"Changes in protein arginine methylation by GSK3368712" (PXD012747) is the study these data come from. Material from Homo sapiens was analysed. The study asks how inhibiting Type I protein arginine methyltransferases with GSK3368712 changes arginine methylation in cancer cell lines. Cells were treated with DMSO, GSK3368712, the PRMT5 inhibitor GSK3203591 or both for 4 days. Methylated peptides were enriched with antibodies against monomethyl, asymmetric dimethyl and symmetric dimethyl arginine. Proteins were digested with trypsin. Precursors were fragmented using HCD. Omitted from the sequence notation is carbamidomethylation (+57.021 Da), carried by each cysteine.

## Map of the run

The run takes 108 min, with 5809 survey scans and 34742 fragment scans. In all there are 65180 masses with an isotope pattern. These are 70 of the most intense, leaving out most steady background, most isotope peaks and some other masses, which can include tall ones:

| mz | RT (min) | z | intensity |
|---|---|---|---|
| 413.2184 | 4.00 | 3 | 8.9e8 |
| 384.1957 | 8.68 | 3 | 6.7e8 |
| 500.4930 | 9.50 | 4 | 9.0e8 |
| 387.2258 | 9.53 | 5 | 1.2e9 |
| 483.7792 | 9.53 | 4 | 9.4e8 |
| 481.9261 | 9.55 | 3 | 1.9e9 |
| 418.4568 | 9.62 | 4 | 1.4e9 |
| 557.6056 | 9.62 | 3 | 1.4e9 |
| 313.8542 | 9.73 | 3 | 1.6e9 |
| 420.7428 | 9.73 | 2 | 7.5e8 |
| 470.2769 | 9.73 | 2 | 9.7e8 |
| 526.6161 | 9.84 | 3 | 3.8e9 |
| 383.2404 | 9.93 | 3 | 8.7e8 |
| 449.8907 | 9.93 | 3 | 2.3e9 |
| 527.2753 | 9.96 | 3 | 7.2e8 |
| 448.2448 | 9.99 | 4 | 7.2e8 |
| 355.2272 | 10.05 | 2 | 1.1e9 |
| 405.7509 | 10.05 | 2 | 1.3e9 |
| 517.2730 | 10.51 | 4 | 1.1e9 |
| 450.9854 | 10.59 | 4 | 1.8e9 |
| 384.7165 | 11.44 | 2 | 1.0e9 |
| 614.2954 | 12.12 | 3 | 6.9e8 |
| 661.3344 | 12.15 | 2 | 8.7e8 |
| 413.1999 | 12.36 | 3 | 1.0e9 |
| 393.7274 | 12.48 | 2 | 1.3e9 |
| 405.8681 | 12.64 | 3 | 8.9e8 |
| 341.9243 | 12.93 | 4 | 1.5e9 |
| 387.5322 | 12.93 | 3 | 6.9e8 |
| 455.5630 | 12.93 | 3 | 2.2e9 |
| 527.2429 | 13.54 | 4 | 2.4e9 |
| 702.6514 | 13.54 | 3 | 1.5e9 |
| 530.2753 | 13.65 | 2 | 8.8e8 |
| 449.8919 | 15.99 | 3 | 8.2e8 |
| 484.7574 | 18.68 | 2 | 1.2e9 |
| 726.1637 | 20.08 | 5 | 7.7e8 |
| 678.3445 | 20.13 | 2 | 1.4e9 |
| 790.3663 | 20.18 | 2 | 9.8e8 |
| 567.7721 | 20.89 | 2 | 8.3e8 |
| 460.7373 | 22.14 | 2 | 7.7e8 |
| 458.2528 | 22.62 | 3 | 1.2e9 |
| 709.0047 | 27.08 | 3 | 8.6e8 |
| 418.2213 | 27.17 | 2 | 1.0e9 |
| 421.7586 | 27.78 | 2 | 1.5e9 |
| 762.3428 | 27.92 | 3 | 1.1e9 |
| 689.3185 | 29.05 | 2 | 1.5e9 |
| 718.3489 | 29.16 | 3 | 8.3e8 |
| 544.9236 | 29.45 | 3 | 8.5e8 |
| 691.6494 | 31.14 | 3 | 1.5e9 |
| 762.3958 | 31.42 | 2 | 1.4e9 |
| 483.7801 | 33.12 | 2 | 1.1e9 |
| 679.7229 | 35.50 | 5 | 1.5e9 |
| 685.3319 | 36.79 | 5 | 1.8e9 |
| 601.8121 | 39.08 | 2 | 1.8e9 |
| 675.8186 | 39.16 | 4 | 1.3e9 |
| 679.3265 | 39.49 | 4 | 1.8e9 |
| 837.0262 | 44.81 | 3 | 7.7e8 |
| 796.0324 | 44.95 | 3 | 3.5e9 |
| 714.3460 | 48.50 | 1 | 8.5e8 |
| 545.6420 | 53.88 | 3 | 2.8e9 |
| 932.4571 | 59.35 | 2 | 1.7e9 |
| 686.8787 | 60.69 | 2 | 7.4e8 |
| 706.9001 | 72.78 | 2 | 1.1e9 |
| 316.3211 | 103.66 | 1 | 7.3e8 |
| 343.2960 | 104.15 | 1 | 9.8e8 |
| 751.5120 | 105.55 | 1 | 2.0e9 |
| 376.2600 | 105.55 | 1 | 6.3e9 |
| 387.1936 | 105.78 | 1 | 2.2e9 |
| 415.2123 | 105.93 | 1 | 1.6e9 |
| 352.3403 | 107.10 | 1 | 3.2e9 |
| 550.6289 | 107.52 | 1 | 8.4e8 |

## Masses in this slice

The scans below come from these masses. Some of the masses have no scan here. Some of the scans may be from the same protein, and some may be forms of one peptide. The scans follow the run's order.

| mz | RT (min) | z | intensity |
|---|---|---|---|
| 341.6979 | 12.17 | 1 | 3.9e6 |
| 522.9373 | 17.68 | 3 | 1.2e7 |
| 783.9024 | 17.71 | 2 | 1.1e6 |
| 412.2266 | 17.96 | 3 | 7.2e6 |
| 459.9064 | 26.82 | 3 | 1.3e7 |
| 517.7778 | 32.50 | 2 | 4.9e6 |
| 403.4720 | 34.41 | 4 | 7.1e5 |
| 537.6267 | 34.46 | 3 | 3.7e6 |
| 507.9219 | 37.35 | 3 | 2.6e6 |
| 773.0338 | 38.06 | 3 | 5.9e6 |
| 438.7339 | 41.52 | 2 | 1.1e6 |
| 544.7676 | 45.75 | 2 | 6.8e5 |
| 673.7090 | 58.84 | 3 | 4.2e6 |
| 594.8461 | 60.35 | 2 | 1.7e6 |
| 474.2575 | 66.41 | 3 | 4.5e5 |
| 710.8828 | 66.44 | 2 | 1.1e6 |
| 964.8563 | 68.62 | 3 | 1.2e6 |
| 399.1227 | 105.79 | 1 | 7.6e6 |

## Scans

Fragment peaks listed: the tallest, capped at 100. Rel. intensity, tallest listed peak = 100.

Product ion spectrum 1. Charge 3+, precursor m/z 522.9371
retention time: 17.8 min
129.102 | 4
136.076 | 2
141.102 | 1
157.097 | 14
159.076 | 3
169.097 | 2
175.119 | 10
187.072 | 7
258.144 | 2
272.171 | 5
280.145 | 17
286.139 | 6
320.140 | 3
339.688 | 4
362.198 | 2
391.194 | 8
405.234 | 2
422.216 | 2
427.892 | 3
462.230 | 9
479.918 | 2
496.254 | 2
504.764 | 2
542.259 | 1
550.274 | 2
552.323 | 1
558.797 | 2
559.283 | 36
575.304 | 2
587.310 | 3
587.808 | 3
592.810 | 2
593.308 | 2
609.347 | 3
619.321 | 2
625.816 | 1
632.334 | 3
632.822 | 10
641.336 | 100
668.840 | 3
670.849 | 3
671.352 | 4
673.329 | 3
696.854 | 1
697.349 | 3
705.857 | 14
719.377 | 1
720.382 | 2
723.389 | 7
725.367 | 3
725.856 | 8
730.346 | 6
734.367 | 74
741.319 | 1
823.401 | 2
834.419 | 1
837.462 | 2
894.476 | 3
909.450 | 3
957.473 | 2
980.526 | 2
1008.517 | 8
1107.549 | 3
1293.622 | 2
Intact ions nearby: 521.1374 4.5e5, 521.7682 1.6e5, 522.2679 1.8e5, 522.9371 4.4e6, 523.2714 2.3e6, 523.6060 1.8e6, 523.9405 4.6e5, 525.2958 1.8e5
Peak assignments:
| m/z | ion |
|---|---|
| 175.12 | y1 |
| 391.19 | y3 |
| 462.23 | y4 |
| 559.28 | y5 |
| 280.15 | y5 2+ |
| 673.33 | y6 |
| 730.35 | y7 |
| 422.22 | y8 2+ |
| 957.47 | y10 |
| 592.81 | y12 2+ |
| 641.34 | y13 2+ |
| 427.89 | y13 3+ |
| 705.86 | y14 2+ |
| 734.37 | y15 2+ |
| 157.10 | b2 |
| 286.14 | b3 |
| 837.46 | b9 |
| 894.48 | b10 |
| 1008.52 | b11 |
| 504.76 | b11 2+ |
| 542.26 | y5-NH3 |
| 632.33 | y13-H2O 2+ |
| 632.82 | y13-NH3 2+ |
| 697.35 | y14-NH3 2+ |
| 725.37 | y15-H2O 2+ |
| 725.86 | y15-NH3 2+ |
| 593.31 | b6-NH3 |
| 496.25 | b11-NH3 2+ |
| 129.10 | a2 |
| 258.14 | a3 |
| 980.53 | a11 |
| 141.10 | int PA-CO |
| 159.08 | int GE-CO |
| 169.10 | int PA |
| 187.07 | int GE |
| 552.32 | int PGR[Methyl]GGL |
ID: VGEPGR[Methyl]GGLGNPATDR (firm)

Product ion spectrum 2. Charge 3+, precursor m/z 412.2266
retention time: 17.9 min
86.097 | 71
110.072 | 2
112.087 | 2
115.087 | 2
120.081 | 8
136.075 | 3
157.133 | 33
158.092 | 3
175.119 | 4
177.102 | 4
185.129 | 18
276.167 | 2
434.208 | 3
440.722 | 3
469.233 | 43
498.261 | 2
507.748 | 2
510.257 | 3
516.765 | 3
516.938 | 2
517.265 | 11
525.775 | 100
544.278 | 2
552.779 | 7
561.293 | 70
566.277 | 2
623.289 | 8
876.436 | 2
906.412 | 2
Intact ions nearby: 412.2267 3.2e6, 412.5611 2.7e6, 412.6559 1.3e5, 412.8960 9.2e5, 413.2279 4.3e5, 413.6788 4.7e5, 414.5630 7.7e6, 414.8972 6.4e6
Peak assignments:
| m/z | ion |
|---|---|
| 175.12 | y1 |
| 623.29 | y6 |
| 440.72 | y8 2+ |
| 469.23 | y9 2+ |
| 525.78 | y10 2+ |
| 561.29 | y11 2+ |
| 185.13 | b2 |
| 158.09 | y1-NH3 |
| 516.77 | y10-H2O 2+ |
| 517.27 | y10-NH3 2+ |
| 552.78 | y11-NH3 2+ |
| 157.13 | a2 |
| 86.10 | imm L/I |
| 112.09 | imm R-NH3 |
| 136.08 | imm Y |
ID: LALGSR[Methyl]GGYNGR (firm)

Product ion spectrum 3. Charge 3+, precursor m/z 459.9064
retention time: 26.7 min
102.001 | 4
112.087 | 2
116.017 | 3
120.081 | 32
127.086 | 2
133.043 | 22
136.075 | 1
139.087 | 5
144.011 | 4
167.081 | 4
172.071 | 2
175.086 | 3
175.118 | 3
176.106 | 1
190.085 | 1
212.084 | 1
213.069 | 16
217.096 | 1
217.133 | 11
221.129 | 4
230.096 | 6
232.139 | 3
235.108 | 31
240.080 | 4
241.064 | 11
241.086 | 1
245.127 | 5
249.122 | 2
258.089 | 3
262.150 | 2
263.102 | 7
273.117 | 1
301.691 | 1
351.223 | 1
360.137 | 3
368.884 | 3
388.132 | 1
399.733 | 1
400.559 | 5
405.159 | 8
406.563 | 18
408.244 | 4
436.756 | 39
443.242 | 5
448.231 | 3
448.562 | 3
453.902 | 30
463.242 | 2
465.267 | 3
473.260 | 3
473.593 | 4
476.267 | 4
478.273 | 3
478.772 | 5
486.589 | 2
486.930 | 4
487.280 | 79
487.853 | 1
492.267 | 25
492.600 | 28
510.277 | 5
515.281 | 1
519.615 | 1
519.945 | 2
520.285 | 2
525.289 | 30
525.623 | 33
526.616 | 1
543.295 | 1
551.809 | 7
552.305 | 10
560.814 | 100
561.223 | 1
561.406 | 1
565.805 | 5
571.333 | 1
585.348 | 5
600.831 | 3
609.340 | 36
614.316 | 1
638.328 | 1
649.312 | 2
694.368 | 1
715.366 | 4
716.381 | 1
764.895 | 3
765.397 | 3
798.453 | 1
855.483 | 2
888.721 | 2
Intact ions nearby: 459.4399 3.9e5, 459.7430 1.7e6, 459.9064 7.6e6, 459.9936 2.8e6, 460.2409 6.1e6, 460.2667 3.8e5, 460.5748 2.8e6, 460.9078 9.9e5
Peak assignments:
| m/z | ion |
|---|---|
| 175.12 | y1 |
| 232.14 | y2 |
| 301.69 | y5 2+ |
| 351.22 | y6 2+ |
| 408.24 | y7 2+ |
| 436.76 | y8 2+ |
| 487.28 | y9 2+ |
| 560.81 | y10 2+ |
| 609.34 | y11 2+ |
| 406.56 | y11 3+ |
| 258.09 | b2 |
| 405.16 | b3 |
| 585.35 | y5-NH3 |
| 798.45 | y7-NH3 |
| 399.73 | y7-NH3 2+ |
| 855.48 | y8-NH3 |
| 478.27 | y9-H2O 2+ |
| 478.77 | y9-NH3 2+ |
| 551.81 | y10-H2O 2+ |
| 552.31 | y10-NH3 2+ |
| 600.83 | y11-NH3 2+ |
| 240.08 | b2-H2O |
| 133.04 | a1 |
| 230.10 | a2 |
| 453.90 | precursor-H2O 3+ |
| 172.07 | int GN |
| 217.13 | int PF-CO |
| 221.13 | int FT-CO |
| 245.13 | int PF |
| 249.12 | int FT |
| 273.12 | int TGN |
| 112.09 | imm R-NH3 |
| 120.08 | imm F |
ID: CPFTGNVSIR[Methyl]GR (firm)

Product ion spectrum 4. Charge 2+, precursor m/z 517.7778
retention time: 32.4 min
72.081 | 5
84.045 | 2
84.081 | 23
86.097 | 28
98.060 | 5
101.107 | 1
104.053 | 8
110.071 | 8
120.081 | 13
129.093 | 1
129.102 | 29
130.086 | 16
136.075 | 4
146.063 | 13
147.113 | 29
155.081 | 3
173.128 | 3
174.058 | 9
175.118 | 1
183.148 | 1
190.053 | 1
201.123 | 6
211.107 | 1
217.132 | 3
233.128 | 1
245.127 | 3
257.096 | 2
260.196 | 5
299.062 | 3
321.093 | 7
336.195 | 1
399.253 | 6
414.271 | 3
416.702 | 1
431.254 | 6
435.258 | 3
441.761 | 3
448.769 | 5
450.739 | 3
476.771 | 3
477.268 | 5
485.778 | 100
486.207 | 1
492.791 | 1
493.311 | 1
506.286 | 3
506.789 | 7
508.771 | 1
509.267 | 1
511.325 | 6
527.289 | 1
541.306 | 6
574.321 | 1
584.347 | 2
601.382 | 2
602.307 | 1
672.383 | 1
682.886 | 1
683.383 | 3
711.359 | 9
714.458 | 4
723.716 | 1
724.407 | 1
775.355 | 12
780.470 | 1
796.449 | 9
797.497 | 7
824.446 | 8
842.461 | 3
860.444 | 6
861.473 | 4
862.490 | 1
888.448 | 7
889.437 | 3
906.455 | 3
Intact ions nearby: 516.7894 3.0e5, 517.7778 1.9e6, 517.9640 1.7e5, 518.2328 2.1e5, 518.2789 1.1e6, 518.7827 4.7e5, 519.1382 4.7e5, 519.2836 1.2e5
Peak assignments:
| m/z | ion |
|---|---|
| 147.11 | y1 |
| 260.20 | y2 |
| 431.25 | y4 |
| 601.38 | y5 |
| 714.46 | y6 |
| 174.06 | b1 |
| 321.09 | b2 |
| 775.36 | b6 |
| 888.45 | b7 |
| 129.10 | y1-H2O |
| 130.09 | y1-NH3 |
| 584.35 | y5-NH3 |
| 797.50 | y7-CH4SO |
| 257.10 | b2-CH4SO |
| 711.36 | b6-CH4SO |
| 824.45 | b7-CH4SO |
| 146.06 | a1 |
| 860.44 | a7 |
| 485.78 | precursor-CH4SO 2+ |
| 508.77 | precursor-H2O 2+ |
| 509.27 | precursor-NH3 2+ |
| 84.08 | imm K-NH3 |
| 86.10 | imm L/I |
| 101.11 | imm K |
| 104.05 | imm M |
ID: [Acetyl]-MM[Oxidation]LR[Methyl]GNLK (tentative) or [Acetyl]-M[Oxidation]MLR[Methyl]GNLK (tentative)

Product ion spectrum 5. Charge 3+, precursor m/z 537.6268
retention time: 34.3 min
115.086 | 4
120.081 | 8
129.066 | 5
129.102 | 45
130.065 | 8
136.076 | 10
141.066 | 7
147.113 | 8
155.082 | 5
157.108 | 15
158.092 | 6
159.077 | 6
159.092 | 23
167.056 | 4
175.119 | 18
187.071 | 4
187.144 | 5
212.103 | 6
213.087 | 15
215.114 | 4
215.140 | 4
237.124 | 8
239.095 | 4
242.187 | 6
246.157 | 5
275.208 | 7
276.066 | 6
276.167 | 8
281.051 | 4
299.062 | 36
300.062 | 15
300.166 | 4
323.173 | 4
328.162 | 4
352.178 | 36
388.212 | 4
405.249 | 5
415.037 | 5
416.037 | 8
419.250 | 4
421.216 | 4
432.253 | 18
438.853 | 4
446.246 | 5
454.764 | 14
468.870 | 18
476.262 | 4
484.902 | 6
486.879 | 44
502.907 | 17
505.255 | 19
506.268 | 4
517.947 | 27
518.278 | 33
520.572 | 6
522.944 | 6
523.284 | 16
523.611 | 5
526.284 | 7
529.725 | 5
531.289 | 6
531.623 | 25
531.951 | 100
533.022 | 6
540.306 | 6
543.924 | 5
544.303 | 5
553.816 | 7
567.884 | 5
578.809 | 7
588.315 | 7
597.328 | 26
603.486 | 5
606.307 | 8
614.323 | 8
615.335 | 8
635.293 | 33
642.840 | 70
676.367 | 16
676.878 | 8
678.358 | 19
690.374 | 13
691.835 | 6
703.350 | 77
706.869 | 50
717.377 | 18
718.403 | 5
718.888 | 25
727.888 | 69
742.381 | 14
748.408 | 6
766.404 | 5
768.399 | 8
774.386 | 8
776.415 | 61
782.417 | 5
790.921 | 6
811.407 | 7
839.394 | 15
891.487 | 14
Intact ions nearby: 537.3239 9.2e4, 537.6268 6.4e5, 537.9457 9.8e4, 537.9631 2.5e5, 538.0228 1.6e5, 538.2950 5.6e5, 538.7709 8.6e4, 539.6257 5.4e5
Peak assignments:
| m/z | ion |
|---|---|
| 175.12 | y1 |
| 505.26 | y4 |
| 606.31 | y5 |
| 703.35 | y6 |
| 352.18 | y6 2+ |
| 774.39 | y7 |
| 727.89 | y13 2+ |
| 419.25 | b7 2+ |
| 454.76 | b8 2+ |
| 553.82 | b10 2+ |
| 597.33 | b11 2+ |
| 690.37 | b12 2+ |
| 718.89 | b13 2+ |
| 157.11 | y1-H2O |
| 158.09 | y1-NH3 |
| 215.11 | y2-NH3 |
| 891.49 | b8-NH3 |
| 446.25 | b8-NH3 2+ |
| 588.32 | b11-H2O 2+ |
| 531.62 | precursor-H2O 3+ |
| 531.95 | precursor-NH3 3+ |
| 159.09 | imm W |
ID: RPLR[Methyl]GGWAPTSWGR (firm)

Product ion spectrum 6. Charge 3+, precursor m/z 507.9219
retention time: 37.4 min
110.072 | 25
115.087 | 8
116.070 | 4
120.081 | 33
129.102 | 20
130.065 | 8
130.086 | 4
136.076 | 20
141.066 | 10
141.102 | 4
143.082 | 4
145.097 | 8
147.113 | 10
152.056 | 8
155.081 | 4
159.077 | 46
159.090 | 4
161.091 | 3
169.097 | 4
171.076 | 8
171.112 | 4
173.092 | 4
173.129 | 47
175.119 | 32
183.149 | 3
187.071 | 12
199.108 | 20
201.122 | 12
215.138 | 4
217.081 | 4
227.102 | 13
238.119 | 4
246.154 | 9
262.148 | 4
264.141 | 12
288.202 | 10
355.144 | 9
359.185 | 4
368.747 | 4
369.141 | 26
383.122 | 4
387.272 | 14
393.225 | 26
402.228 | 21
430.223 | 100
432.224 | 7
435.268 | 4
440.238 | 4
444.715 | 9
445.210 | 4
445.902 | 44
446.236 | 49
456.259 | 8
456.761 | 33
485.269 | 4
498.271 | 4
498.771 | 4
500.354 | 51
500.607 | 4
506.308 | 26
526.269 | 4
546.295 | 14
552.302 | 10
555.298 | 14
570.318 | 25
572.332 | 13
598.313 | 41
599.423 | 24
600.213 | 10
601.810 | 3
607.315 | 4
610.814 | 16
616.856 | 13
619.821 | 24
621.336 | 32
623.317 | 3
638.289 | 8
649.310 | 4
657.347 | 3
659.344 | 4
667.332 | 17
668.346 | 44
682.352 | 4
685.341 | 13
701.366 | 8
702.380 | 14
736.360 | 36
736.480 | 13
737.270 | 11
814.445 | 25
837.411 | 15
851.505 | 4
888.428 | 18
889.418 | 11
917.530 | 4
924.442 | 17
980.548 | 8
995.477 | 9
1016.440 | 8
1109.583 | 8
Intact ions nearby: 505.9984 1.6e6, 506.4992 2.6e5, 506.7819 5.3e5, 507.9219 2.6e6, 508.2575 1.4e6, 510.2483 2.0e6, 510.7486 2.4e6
Peak assignments:
| m/z | ion |
|---|---|
| 175.12 | y1 |
| 246.15 | y2 |
| 393.23 | y3 |
| 506.31 | y4 |
| 621.34 | y5 |
| 736.36 | y6 |
| 837.41 | y7 |
| 924.44 | y8 |
| 995.48 | y9 |
| 359.19 | b3 |
| 430.22 | b4 |
| 264.14 | b5 2+ |
| 598.31 | b6 |
| 685.34 | b7 |
| 1016.44 | b10 |
| 667.33 | b7-H2O |
| 402.23 | a4 |
| 570.32 | a6 |
| 657.35 | a7 |
| 120.08 | imm F |
ID: R[Methyl]GMAPASTDDLFAR (firm)

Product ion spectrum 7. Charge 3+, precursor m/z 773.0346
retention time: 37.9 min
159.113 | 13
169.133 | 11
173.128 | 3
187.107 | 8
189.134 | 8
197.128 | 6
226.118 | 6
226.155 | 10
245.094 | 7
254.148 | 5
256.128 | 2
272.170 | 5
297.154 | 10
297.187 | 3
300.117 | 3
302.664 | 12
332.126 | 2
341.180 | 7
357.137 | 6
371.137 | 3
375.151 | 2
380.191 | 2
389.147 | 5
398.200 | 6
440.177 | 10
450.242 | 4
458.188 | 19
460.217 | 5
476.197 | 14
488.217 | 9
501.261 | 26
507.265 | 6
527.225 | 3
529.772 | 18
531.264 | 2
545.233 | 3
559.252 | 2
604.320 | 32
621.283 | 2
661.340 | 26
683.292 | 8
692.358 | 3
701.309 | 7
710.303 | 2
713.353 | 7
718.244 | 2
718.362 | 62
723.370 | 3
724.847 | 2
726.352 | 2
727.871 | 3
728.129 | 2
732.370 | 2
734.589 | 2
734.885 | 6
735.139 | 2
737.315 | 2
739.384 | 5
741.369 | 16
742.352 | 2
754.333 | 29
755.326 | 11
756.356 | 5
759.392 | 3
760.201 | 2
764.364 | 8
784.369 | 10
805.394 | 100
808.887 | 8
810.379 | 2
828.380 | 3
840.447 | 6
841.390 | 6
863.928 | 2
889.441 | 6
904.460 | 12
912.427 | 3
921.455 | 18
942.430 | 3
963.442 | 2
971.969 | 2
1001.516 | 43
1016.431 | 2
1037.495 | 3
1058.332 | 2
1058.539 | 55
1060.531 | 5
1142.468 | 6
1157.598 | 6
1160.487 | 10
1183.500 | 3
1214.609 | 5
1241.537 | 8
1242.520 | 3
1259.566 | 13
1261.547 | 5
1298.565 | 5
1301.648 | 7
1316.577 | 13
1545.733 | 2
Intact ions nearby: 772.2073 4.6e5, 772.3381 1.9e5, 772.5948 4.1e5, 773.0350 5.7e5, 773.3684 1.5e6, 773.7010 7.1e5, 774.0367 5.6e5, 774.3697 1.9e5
Peak assignments:
| m/z | ion |
|---|---|
| 189.13 | y1 |
| 450.24 | y4 |
| 507.27 | y5 |
| 604.32 | y6 |
| 302.66 | y6 2+ |
| 661.34 | y7 |
| 718.36 | y8 |
| 805.39 | y9 |
| 904.46 | y10 |
| 1001.52 | y11 |
| 501.26 | y11 2+ |
| 1058.54 | y12 |
| 529.77 | y12 2+ |
| 1157.60 | y13 |
| 1214.61 | y14 |
| 1301.65 | y15 |
| 724.85 | y16 2+ |
| 1545.73 | y17 |
| 808.89 | y18 2+ |
| 921.46 | y20 2+ |
| 971.97 | y21 2+ |
| 375.15 | b4 |
| 476.20 | b5 |
| 701.31 | b7 |
| 1016.43 | b10 |
| 1160.49 | b12 |
| 1259.57 | b13 |
| 1316.58 | b14 |
| 764.36 | y17-H2O 2+ |
| 863.93 | y19-H2O 2+ |
| 357.14 | b4-H2O |
| 458.19 | b5-H2O |
| 683.29 | b7-H2O |
| 754.33 | b8-H2O |
| 755.33 | b8-NH3 |
| 1142.47 | b12-H2O |
| 1241.54 | b13-H2O |
| 1242.52 | b13-NH3 |
| 1298.57 | b14-H2O |
| 159.11 | int VS-CO |
| 169.13 | int PV-CO |
| 187.11 | int VS |
| 197.13 | int PV |
| 226.12 | int PQ |
| 245.09 | int PM[Oxidation] |
| 254.15 | int VGP |
| 297.15 | int PQA |
| 332.13 | int PM[Oxidation]S |
| 341.18 | int GPVS |
| 389.15 | int PM[Oxidation]SG |
| 398.20 | int TPQA |
| 488.22 | int PM[Oxidation]SGV |
| 545.23 | int PM[Oxidation]SGVG |
ID: TGSETPQAPM[Oxidation]SGVGPVSGGPGGFGR[Methyl] (firm)

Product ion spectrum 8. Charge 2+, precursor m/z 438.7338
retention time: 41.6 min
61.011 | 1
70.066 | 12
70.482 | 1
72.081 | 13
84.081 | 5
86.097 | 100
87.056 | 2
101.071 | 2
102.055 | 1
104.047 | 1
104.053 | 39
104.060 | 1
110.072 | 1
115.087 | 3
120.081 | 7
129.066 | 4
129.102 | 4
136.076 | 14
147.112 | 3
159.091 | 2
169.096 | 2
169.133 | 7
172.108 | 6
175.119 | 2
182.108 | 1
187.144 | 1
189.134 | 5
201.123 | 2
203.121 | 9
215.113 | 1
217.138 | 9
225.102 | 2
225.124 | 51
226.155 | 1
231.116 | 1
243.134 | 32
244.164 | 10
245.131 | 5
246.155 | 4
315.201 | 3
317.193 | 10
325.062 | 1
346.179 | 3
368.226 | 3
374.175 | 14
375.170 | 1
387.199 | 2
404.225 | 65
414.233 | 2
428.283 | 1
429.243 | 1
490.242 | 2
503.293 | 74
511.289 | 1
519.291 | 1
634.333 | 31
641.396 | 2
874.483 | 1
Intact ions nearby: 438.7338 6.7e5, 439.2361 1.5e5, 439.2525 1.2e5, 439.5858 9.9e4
Peak assignments:
| m/z | ion |
|---|---|
| 189.13 | y1 |
| 246.16 | y2 |
| 317.19 | y3 |
| 404.23 | y4 |
| 503.29 | y5 |
| 634.33 | y6 |
| 243.13 | b2 |
| 374.18 | b3 |
| 172.11 | y1-NH3 |
| 387.20 | y4-NH3 |
| 225.12 | b2-H2O |
| 102.06 | a1 |
| 346.18 | a3 |
| 101.07 | int AG-CO |
| 129.07 | int AG |
| 203.12 | int MV-CO |
| 217.14 | int LM-CO |
| 231.12 | int MV |
| 245.13 | int LM |
| 72.08 | imm V |
| 86.10 | imm L/I |
| 104.05 | imm M |
ID: [Acetyl]-SLMVSAGR[Methyl] (firm)

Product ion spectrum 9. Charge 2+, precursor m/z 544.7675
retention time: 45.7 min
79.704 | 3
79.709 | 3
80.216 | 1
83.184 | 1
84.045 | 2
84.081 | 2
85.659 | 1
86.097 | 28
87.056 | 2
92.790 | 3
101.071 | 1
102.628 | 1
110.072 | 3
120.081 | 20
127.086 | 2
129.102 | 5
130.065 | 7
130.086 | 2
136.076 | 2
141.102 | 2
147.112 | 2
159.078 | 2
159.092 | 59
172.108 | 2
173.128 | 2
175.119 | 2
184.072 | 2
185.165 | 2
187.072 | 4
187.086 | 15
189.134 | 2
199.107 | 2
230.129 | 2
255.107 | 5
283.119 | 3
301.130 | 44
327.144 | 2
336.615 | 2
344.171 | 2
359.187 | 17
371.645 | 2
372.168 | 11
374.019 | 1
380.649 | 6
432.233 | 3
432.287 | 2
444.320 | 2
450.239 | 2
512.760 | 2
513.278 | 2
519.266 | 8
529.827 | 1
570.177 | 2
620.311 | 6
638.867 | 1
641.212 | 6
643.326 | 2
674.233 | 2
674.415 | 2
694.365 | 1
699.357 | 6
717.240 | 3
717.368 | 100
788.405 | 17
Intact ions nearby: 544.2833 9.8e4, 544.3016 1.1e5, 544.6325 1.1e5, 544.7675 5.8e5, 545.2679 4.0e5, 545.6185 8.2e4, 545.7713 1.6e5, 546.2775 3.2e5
Peak assignments:
| m/z | ion |
|---|---|
| 189.13 | y1 |
| 432.23 | y3 |
| 519.27 | y4 |
| 620.31 | y5 |
| 717.37 | y6 |
| 359.19 | y6 2+ |
| 788.41 | y7 |
| 301.13 | b3 |
| 372.17 | b4 |
| 172.11 | y1-NH3 |
| 699.36 | y6-H2O |
| 283.12 | b3-H2O |
| 87.06 | a2 |
| 344.17 | a4 |
| 199.11 | int PT |
| 159.09 | imm W |
ID: GGWAPTSWGR[Methyl] (firm)

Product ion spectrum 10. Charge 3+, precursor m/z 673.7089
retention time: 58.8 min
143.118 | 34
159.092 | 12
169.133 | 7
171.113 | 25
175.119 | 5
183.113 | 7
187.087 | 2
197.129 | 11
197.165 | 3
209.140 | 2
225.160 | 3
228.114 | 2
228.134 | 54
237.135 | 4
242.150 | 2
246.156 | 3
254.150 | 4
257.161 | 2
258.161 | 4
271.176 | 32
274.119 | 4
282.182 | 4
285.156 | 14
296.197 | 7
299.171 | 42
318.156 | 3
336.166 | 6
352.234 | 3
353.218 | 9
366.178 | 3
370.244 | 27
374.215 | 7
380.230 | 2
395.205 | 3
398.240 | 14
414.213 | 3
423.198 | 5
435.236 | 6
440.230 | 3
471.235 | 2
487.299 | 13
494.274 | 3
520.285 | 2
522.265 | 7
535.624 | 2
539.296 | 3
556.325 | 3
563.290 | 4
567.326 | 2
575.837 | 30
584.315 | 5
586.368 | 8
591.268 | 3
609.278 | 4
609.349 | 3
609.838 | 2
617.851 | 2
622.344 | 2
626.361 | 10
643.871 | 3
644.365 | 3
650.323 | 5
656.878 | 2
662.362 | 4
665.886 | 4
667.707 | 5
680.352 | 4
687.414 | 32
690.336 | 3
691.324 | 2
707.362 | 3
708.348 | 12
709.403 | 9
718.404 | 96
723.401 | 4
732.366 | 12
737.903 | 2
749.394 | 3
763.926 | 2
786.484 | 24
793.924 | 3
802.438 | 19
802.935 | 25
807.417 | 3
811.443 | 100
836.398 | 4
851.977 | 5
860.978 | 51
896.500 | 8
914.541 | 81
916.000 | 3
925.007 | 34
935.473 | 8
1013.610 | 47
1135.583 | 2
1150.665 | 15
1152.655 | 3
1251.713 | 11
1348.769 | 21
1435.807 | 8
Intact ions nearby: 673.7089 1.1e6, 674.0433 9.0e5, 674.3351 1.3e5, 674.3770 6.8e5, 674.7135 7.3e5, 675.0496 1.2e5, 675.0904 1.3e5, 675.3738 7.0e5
Peak assignments:
| m/z | ion |
|---|---|
| 175.12 | y1 |
| 246.16 | y2 |
| 374.22 | y3 |
| 487.30 | y4 |
| 586.37 | y5 |
| 687.41 | y6 |
| 786.48 | y7 |
| 914.54 | y8 |
| 1013.61 | y9 |
| 1150.67 | y10 |
| 575.84 | y10 2+ |
| 1251.71 | y11 |
| 626.36 | y11 2+ |
| 1348.77 | y12 |
| 1435.81 | y13 |
| 718.40 | y13 2+ |
| 811.44 | y14 2+ |
| 860.98 | y15 2+ |
| 896.50 | y16 2+ |
| 925.01 | y17 2+ |
| 171.11 | b2 |
| 228.13 | b3 |
| 299.17 | b4 |
| 398.24 | b5 |
| 584.32 | b6 |
| 567.33 | y10-NH3 2+ |
| 617.85 | y11-NH3 2+ |
| 665.89 | y12-H2O 2+ |
| 709.40 | y13-H2O 2+ |
| 802.44 | y14-H2O 2+ |
| 802.94 | y14-NH3 2+ |
| 851.98 | y15-H2O 2+ |
| 916.00 | y17-H2O 2+ |
| 380.23 | b5-H2O |
| 143.12 | a2 |
| 271.18 | a4 |
| 370.24 | a5 |
| 556.33 | a6 |
| 667.71 | precursor-H2O 3+ |
| 209.14 | int HV-CO |
| 237.14 | int HV |
| 242.15 | int LQ |
| 274.12 | int WS |
| 318.16 | int PTH-H2O |
| 336.17 | int PTH |
| 414.21 | int GAVW |
| 423.20 | int SPTH |
| 435.24 | int PTHV |
| 563.29 | int PTHVQ |
| 662.36 | int PTHVQV |
| 159.09 | imm W |
ID: GLGAVWSPTHVQVTVLQAR (firm)

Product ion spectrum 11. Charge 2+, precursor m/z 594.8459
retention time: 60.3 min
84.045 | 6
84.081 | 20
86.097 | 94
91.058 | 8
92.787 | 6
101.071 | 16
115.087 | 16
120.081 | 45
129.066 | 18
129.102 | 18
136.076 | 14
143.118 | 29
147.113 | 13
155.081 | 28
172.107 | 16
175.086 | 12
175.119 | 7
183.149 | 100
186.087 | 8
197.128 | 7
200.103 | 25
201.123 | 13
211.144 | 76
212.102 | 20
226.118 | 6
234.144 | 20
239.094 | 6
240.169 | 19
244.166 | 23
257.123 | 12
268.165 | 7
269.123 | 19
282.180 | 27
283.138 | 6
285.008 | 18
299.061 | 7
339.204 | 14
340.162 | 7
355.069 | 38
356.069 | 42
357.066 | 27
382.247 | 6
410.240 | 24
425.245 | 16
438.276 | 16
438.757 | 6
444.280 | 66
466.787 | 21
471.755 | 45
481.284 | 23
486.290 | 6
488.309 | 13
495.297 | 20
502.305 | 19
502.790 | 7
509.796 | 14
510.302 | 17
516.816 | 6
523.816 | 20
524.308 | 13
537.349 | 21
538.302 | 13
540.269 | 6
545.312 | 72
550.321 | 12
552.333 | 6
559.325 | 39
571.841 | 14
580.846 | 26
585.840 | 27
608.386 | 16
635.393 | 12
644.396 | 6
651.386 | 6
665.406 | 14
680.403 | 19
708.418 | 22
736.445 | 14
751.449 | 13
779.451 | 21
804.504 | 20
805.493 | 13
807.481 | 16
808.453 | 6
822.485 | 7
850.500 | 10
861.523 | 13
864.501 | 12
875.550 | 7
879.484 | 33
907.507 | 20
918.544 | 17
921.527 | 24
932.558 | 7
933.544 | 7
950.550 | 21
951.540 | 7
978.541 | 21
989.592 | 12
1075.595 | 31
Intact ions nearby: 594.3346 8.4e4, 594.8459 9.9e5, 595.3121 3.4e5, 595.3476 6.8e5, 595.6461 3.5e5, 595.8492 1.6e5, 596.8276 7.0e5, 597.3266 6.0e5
Peak assignments:
| m/z | ion |
|---|---|
| 147.11 | y1 |
| 244.17 | y2 |
| 779.45 | y7 |
| 850.50 | y8 |
| 907.51 | y9 |
| 502.79 | y10 2+ |
| 1075.60 | y11 |
| 538.30 | y11 2+ |
| 282.18 | b3 |
| 339.20 | b4 |
| 410.24 | b5 |
| 129.10 | y1-H2O |
| 382.25 | a5 |
| 585.84 | precursor-H2O 2+ |
| 84.08 | imm K-NH3 |
| 86.10 | imm L/I |
ID: LAPGAPR[Methyl]GNPPK (tentative)

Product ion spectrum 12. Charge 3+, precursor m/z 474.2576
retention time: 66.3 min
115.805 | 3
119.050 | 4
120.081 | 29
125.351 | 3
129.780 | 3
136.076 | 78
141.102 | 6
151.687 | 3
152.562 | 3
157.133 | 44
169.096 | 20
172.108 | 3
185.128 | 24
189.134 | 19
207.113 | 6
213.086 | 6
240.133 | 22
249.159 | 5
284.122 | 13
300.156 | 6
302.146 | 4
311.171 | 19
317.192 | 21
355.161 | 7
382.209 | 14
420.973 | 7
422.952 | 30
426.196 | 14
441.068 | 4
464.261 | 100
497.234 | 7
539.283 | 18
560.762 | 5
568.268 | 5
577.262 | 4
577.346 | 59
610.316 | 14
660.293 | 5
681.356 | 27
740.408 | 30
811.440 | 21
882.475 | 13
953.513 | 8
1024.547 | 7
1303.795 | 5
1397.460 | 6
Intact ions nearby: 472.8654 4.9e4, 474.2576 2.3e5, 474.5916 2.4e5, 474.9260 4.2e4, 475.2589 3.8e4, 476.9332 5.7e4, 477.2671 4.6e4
Peak assignments:
| m/z | ion |
|---|---|
| 189.13 | y1 |
| 317.19 | y2 |
| 464.26 | y3 |
| 577.35 | y4 |
| 740.41 | y5 |
| 811.44 | y6 |
| 882.48 | y7 |
| 953.51 | y8 |
| 1024.55 | y9 |
| 185.13 | b2 |
| 300.16 | b3 |
| 539.28 | b6 |
| 610.32 | b7 |
| 681.36 | b8 |
| 172.11 | y1-NH3 |
| 157.13 | a2 |
| 141.10 | int PA-CO |
| 169.10 | int PA |
| 213.09 | int DP |
| 240.13 | int PAA |
| 284.12 | int DPA |
| 311.17 | int PAAA |
| 355.16 | int DPAA |
| 382.21 | int PAAAA |
| 120.08 | imm F |
| 136.08 | imm Y |
ID: ALDPAAAAYLFQR[Methyl] (firm)

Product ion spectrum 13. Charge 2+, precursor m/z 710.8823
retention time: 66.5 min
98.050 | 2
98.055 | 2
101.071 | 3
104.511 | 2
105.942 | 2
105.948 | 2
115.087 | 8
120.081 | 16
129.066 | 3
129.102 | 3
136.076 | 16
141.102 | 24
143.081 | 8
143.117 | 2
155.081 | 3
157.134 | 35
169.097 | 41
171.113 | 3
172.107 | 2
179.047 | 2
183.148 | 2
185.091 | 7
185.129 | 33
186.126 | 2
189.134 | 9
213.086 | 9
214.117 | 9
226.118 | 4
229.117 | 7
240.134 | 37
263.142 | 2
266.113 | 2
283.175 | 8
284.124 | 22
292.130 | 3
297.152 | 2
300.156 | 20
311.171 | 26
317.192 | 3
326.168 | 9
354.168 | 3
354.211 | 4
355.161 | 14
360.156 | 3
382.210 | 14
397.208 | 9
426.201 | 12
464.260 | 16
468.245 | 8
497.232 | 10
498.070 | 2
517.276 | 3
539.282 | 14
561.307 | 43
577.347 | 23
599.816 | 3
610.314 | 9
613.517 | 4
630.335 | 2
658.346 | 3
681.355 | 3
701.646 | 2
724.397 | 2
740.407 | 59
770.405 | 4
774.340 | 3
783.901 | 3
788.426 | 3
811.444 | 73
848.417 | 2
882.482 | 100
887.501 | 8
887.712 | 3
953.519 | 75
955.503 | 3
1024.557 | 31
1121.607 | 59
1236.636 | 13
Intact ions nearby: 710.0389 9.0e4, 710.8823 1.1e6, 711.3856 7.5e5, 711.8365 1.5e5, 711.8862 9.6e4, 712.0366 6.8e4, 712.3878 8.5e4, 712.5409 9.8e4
Same neutral mass as scan 12, in a different charge state and at about the same time. The peaks in common include scan 12's y2, y3, y4, y5, y6, y7, y8 and y9.
Peak assignments:
| m/z | ion |
|---|---|
| 189.13 | y1 |
| 317.19 | y2 |
| 464.26 | y3 |
| 577.35 | y4 |
| 740.41 | y5 |
| 811.44 | y6 |
| 882.48 | y7 |
| 953.52 | y8 |
| 1024.56 | y9 |
| 1121.61 | y10 |
| 561.31 | y10 2+ |
| 1236.64 | y11 |
| 185.13 | b2 |
| 300.16 | b3 |
| 397.21 | b4 |
| 468.25 | b5 |
| 539.28 | b6 |
| 610.31 | b7 |
| 681.36 | b8 |
| 172.11 | y1-NH3 |
| 157.13 | a2 |
| 115.09 | int AA-CO |
| 141.10 | int PA-CO |
| 143.08 | int AA |
| 169.10 | int PA |
| 185.09 | int DP-CO |
| 213.09 | int DP |
| 214.12 | int AAA |
| 229.12 | int LD |
| 240.13 | int PAA |
| 284.12 | int DPA |
| 311.17 | int PAAA |
| 326.17 | int LDP |
| 355.16 | int DPAA |
| 382.21 | int PAAAA |
| 101.07 | imm Q |
| 120.08 | imm F |
| 136.08 | imm Y |
ID: ALDPAAAAYLFQR[Methyl] (firm)

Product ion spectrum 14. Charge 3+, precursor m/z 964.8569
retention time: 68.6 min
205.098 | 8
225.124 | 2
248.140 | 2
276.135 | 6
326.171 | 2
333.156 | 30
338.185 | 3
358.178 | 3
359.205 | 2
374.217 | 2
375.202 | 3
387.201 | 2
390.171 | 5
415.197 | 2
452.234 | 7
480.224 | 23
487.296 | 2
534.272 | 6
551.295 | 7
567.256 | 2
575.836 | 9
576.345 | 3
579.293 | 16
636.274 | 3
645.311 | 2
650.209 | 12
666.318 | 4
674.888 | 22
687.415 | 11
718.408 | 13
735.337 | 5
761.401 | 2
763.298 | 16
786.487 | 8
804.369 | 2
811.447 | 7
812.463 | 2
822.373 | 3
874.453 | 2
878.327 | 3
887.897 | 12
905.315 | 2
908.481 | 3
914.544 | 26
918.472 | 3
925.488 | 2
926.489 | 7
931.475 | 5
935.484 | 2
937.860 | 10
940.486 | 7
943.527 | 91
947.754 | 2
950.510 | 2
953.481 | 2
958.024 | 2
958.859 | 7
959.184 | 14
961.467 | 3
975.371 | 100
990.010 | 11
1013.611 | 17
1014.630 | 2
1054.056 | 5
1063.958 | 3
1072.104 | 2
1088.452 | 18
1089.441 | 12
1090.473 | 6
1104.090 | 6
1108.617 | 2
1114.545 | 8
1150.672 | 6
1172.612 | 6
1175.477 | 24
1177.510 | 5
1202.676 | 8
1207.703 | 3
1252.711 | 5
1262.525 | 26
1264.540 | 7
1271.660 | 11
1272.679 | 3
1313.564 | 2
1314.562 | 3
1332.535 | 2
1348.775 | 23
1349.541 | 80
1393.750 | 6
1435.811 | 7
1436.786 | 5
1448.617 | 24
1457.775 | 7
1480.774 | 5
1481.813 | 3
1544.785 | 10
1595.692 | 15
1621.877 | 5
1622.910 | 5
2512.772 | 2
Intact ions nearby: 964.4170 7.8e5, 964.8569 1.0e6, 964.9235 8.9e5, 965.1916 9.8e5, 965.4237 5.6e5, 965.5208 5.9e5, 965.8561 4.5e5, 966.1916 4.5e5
Against scan 10, this peptide measures about 873.44 Da heavier. Shared peaks include that scan's y8, y9, y10, y10 2+, y12, y13, y13 2+ and y14 2+. Shifted by that mass: scan 10's b4 to 1172.61 (b12 here), b5 to 1271.66 (b13 here), b6 to 1457.78 (b14 here).
Peak assignments:
| m/z | ion |
|---|---|
| 374.22 | y3 |
| 487.30 | y4 |
| 687.42 | y6 |
| 786.49 | y7 |
| 914.54 | y8 |
| 1013.61 | y9 |
| 1150.67 | y10 |
| 575.84 | y10 2+ |
| 1348.78 | y12 |
| 674.89 | y12 2+ |
| 1435.81 | y13 |
| 718.41 | y13 2+ |
| 1621.88 | y14 |
| 811.45 | y14 2+ |
| 1202.68 | y23 2+ |
| 390.17 | b3 |
| 874.45 | b8 |
| 931.48 | b9 |
| 551.30 | b11 2+ |
| 1172.61 | b12 |
| 1271.66 | b13 |
| 1457.78 | b14 |
| 1544.79 | b15 |
| 940.49 | b18 2+ |
| 990.01 | b19 2+ |
| 1054.06 | b20 2+ |
| 225.12 | b2-H2O |
| 326.17 | b3-CH4SO |
| 1108.62 | b12-CH4SO |
| 943.53 | precursor-CH4SO 3+ |
| 958.86 | precursor-H2O 3+ |
| 959.18 | precursor-NH3 3+ |
| 338.19 | int THV |
ID: [Acetyl]-SLM[Oxidation]VSAGR[Methyl]GLGAVWSPTHVQVTVLQAR (firm)

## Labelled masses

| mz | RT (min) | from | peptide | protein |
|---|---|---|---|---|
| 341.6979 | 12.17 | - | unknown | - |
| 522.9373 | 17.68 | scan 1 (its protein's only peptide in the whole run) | VGEPGR[Methyl]GGLGNPATDR | TSSC4 (rests on one peptide) |
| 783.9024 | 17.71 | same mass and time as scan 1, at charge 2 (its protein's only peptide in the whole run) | VGEPGR[Methyl]GGLGNPATDR | TSSC4 (rests on one peptide) |
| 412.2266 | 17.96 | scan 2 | LALGSR[Methyl]GGYNGR | ZSWIM8 |
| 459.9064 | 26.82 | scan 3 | CPFTGNVSIR[Methyl]GR | RPS11 |
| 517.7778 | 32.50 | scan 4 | [Acetyl]-MM[Oxidation]LR[Methyl]GNLK (site uncertain) | PSPC1 |
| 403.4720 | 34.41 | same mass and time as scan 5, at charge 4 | RPLR[Methyl]GGWAPTSWGR | ZSWIM8 |
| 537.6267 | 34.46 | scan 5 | RPLR[Methyl]GGWAPTSWGR | ZSWIM8 |
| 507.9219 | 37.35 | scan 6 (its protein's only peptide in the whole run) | R[Methyl]GMAPASTDDLFAR | SIPA1 (rests on one peptide) |
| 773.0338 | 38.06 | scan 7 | TGSETPQAPM[Oxidation]SGVGPVSGGPGGFGR[Methyl] | PSPC1 |
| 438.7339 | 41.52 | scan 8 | [Acetyl]-SLMVSAGR[Methyl] | RAB11FIP1 |
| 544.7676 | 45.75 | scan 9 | GGWAPTSWGR[Methyl] | ZSWIM8 |
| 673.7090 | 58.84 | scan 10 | GLGAVWSPTHVQVTVLQAR | RAB11FIP1 |
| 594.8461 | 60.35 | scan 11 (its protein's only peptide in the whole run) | LAPGAPR[Methyl]GNPPK (uncertain) | MYCL, if the peptide is right (rests on one peptide) |
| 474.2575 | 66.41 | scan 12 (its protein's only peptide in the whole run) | ALDPAAAAYLFQR[Methyl] | NCOR1 (rests on one peptide) |
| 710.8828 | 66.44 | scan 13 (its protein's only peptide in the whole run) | ALDPAAAAYLFQR[Methyl] | NCOR1 (rests on one peptide) |
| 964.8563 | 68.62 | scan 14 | [Acetyl]-SLM[Oxidation]VSAGR[Methyl]GLGAVWSPTHVQVTVLQAR | RAB11FIP1 |
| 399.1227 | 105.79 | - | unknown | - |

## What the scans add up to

- Scans 2, 5 and 9: 3 peptides of Zinc finger SWIM domain-containing protein 8 (ZSWIM8, A7E2V4). These scans cover residues 1115-1126 and 1162-1175 of its 1837 residues.
- Scans 4 and 7: 2 peptides of Paraspeckle component 1 (PSPC1, Q8WXF1). These scans cover residues 1-8 and 483-507 of its 523 residues.
- Scans 8, 10 and 14: 3 peptides of Rab11 family-interacting protein 1 (RAB11FIP1, Q6WKZ4). These scans cover residues 2-28 of its 1283 residues.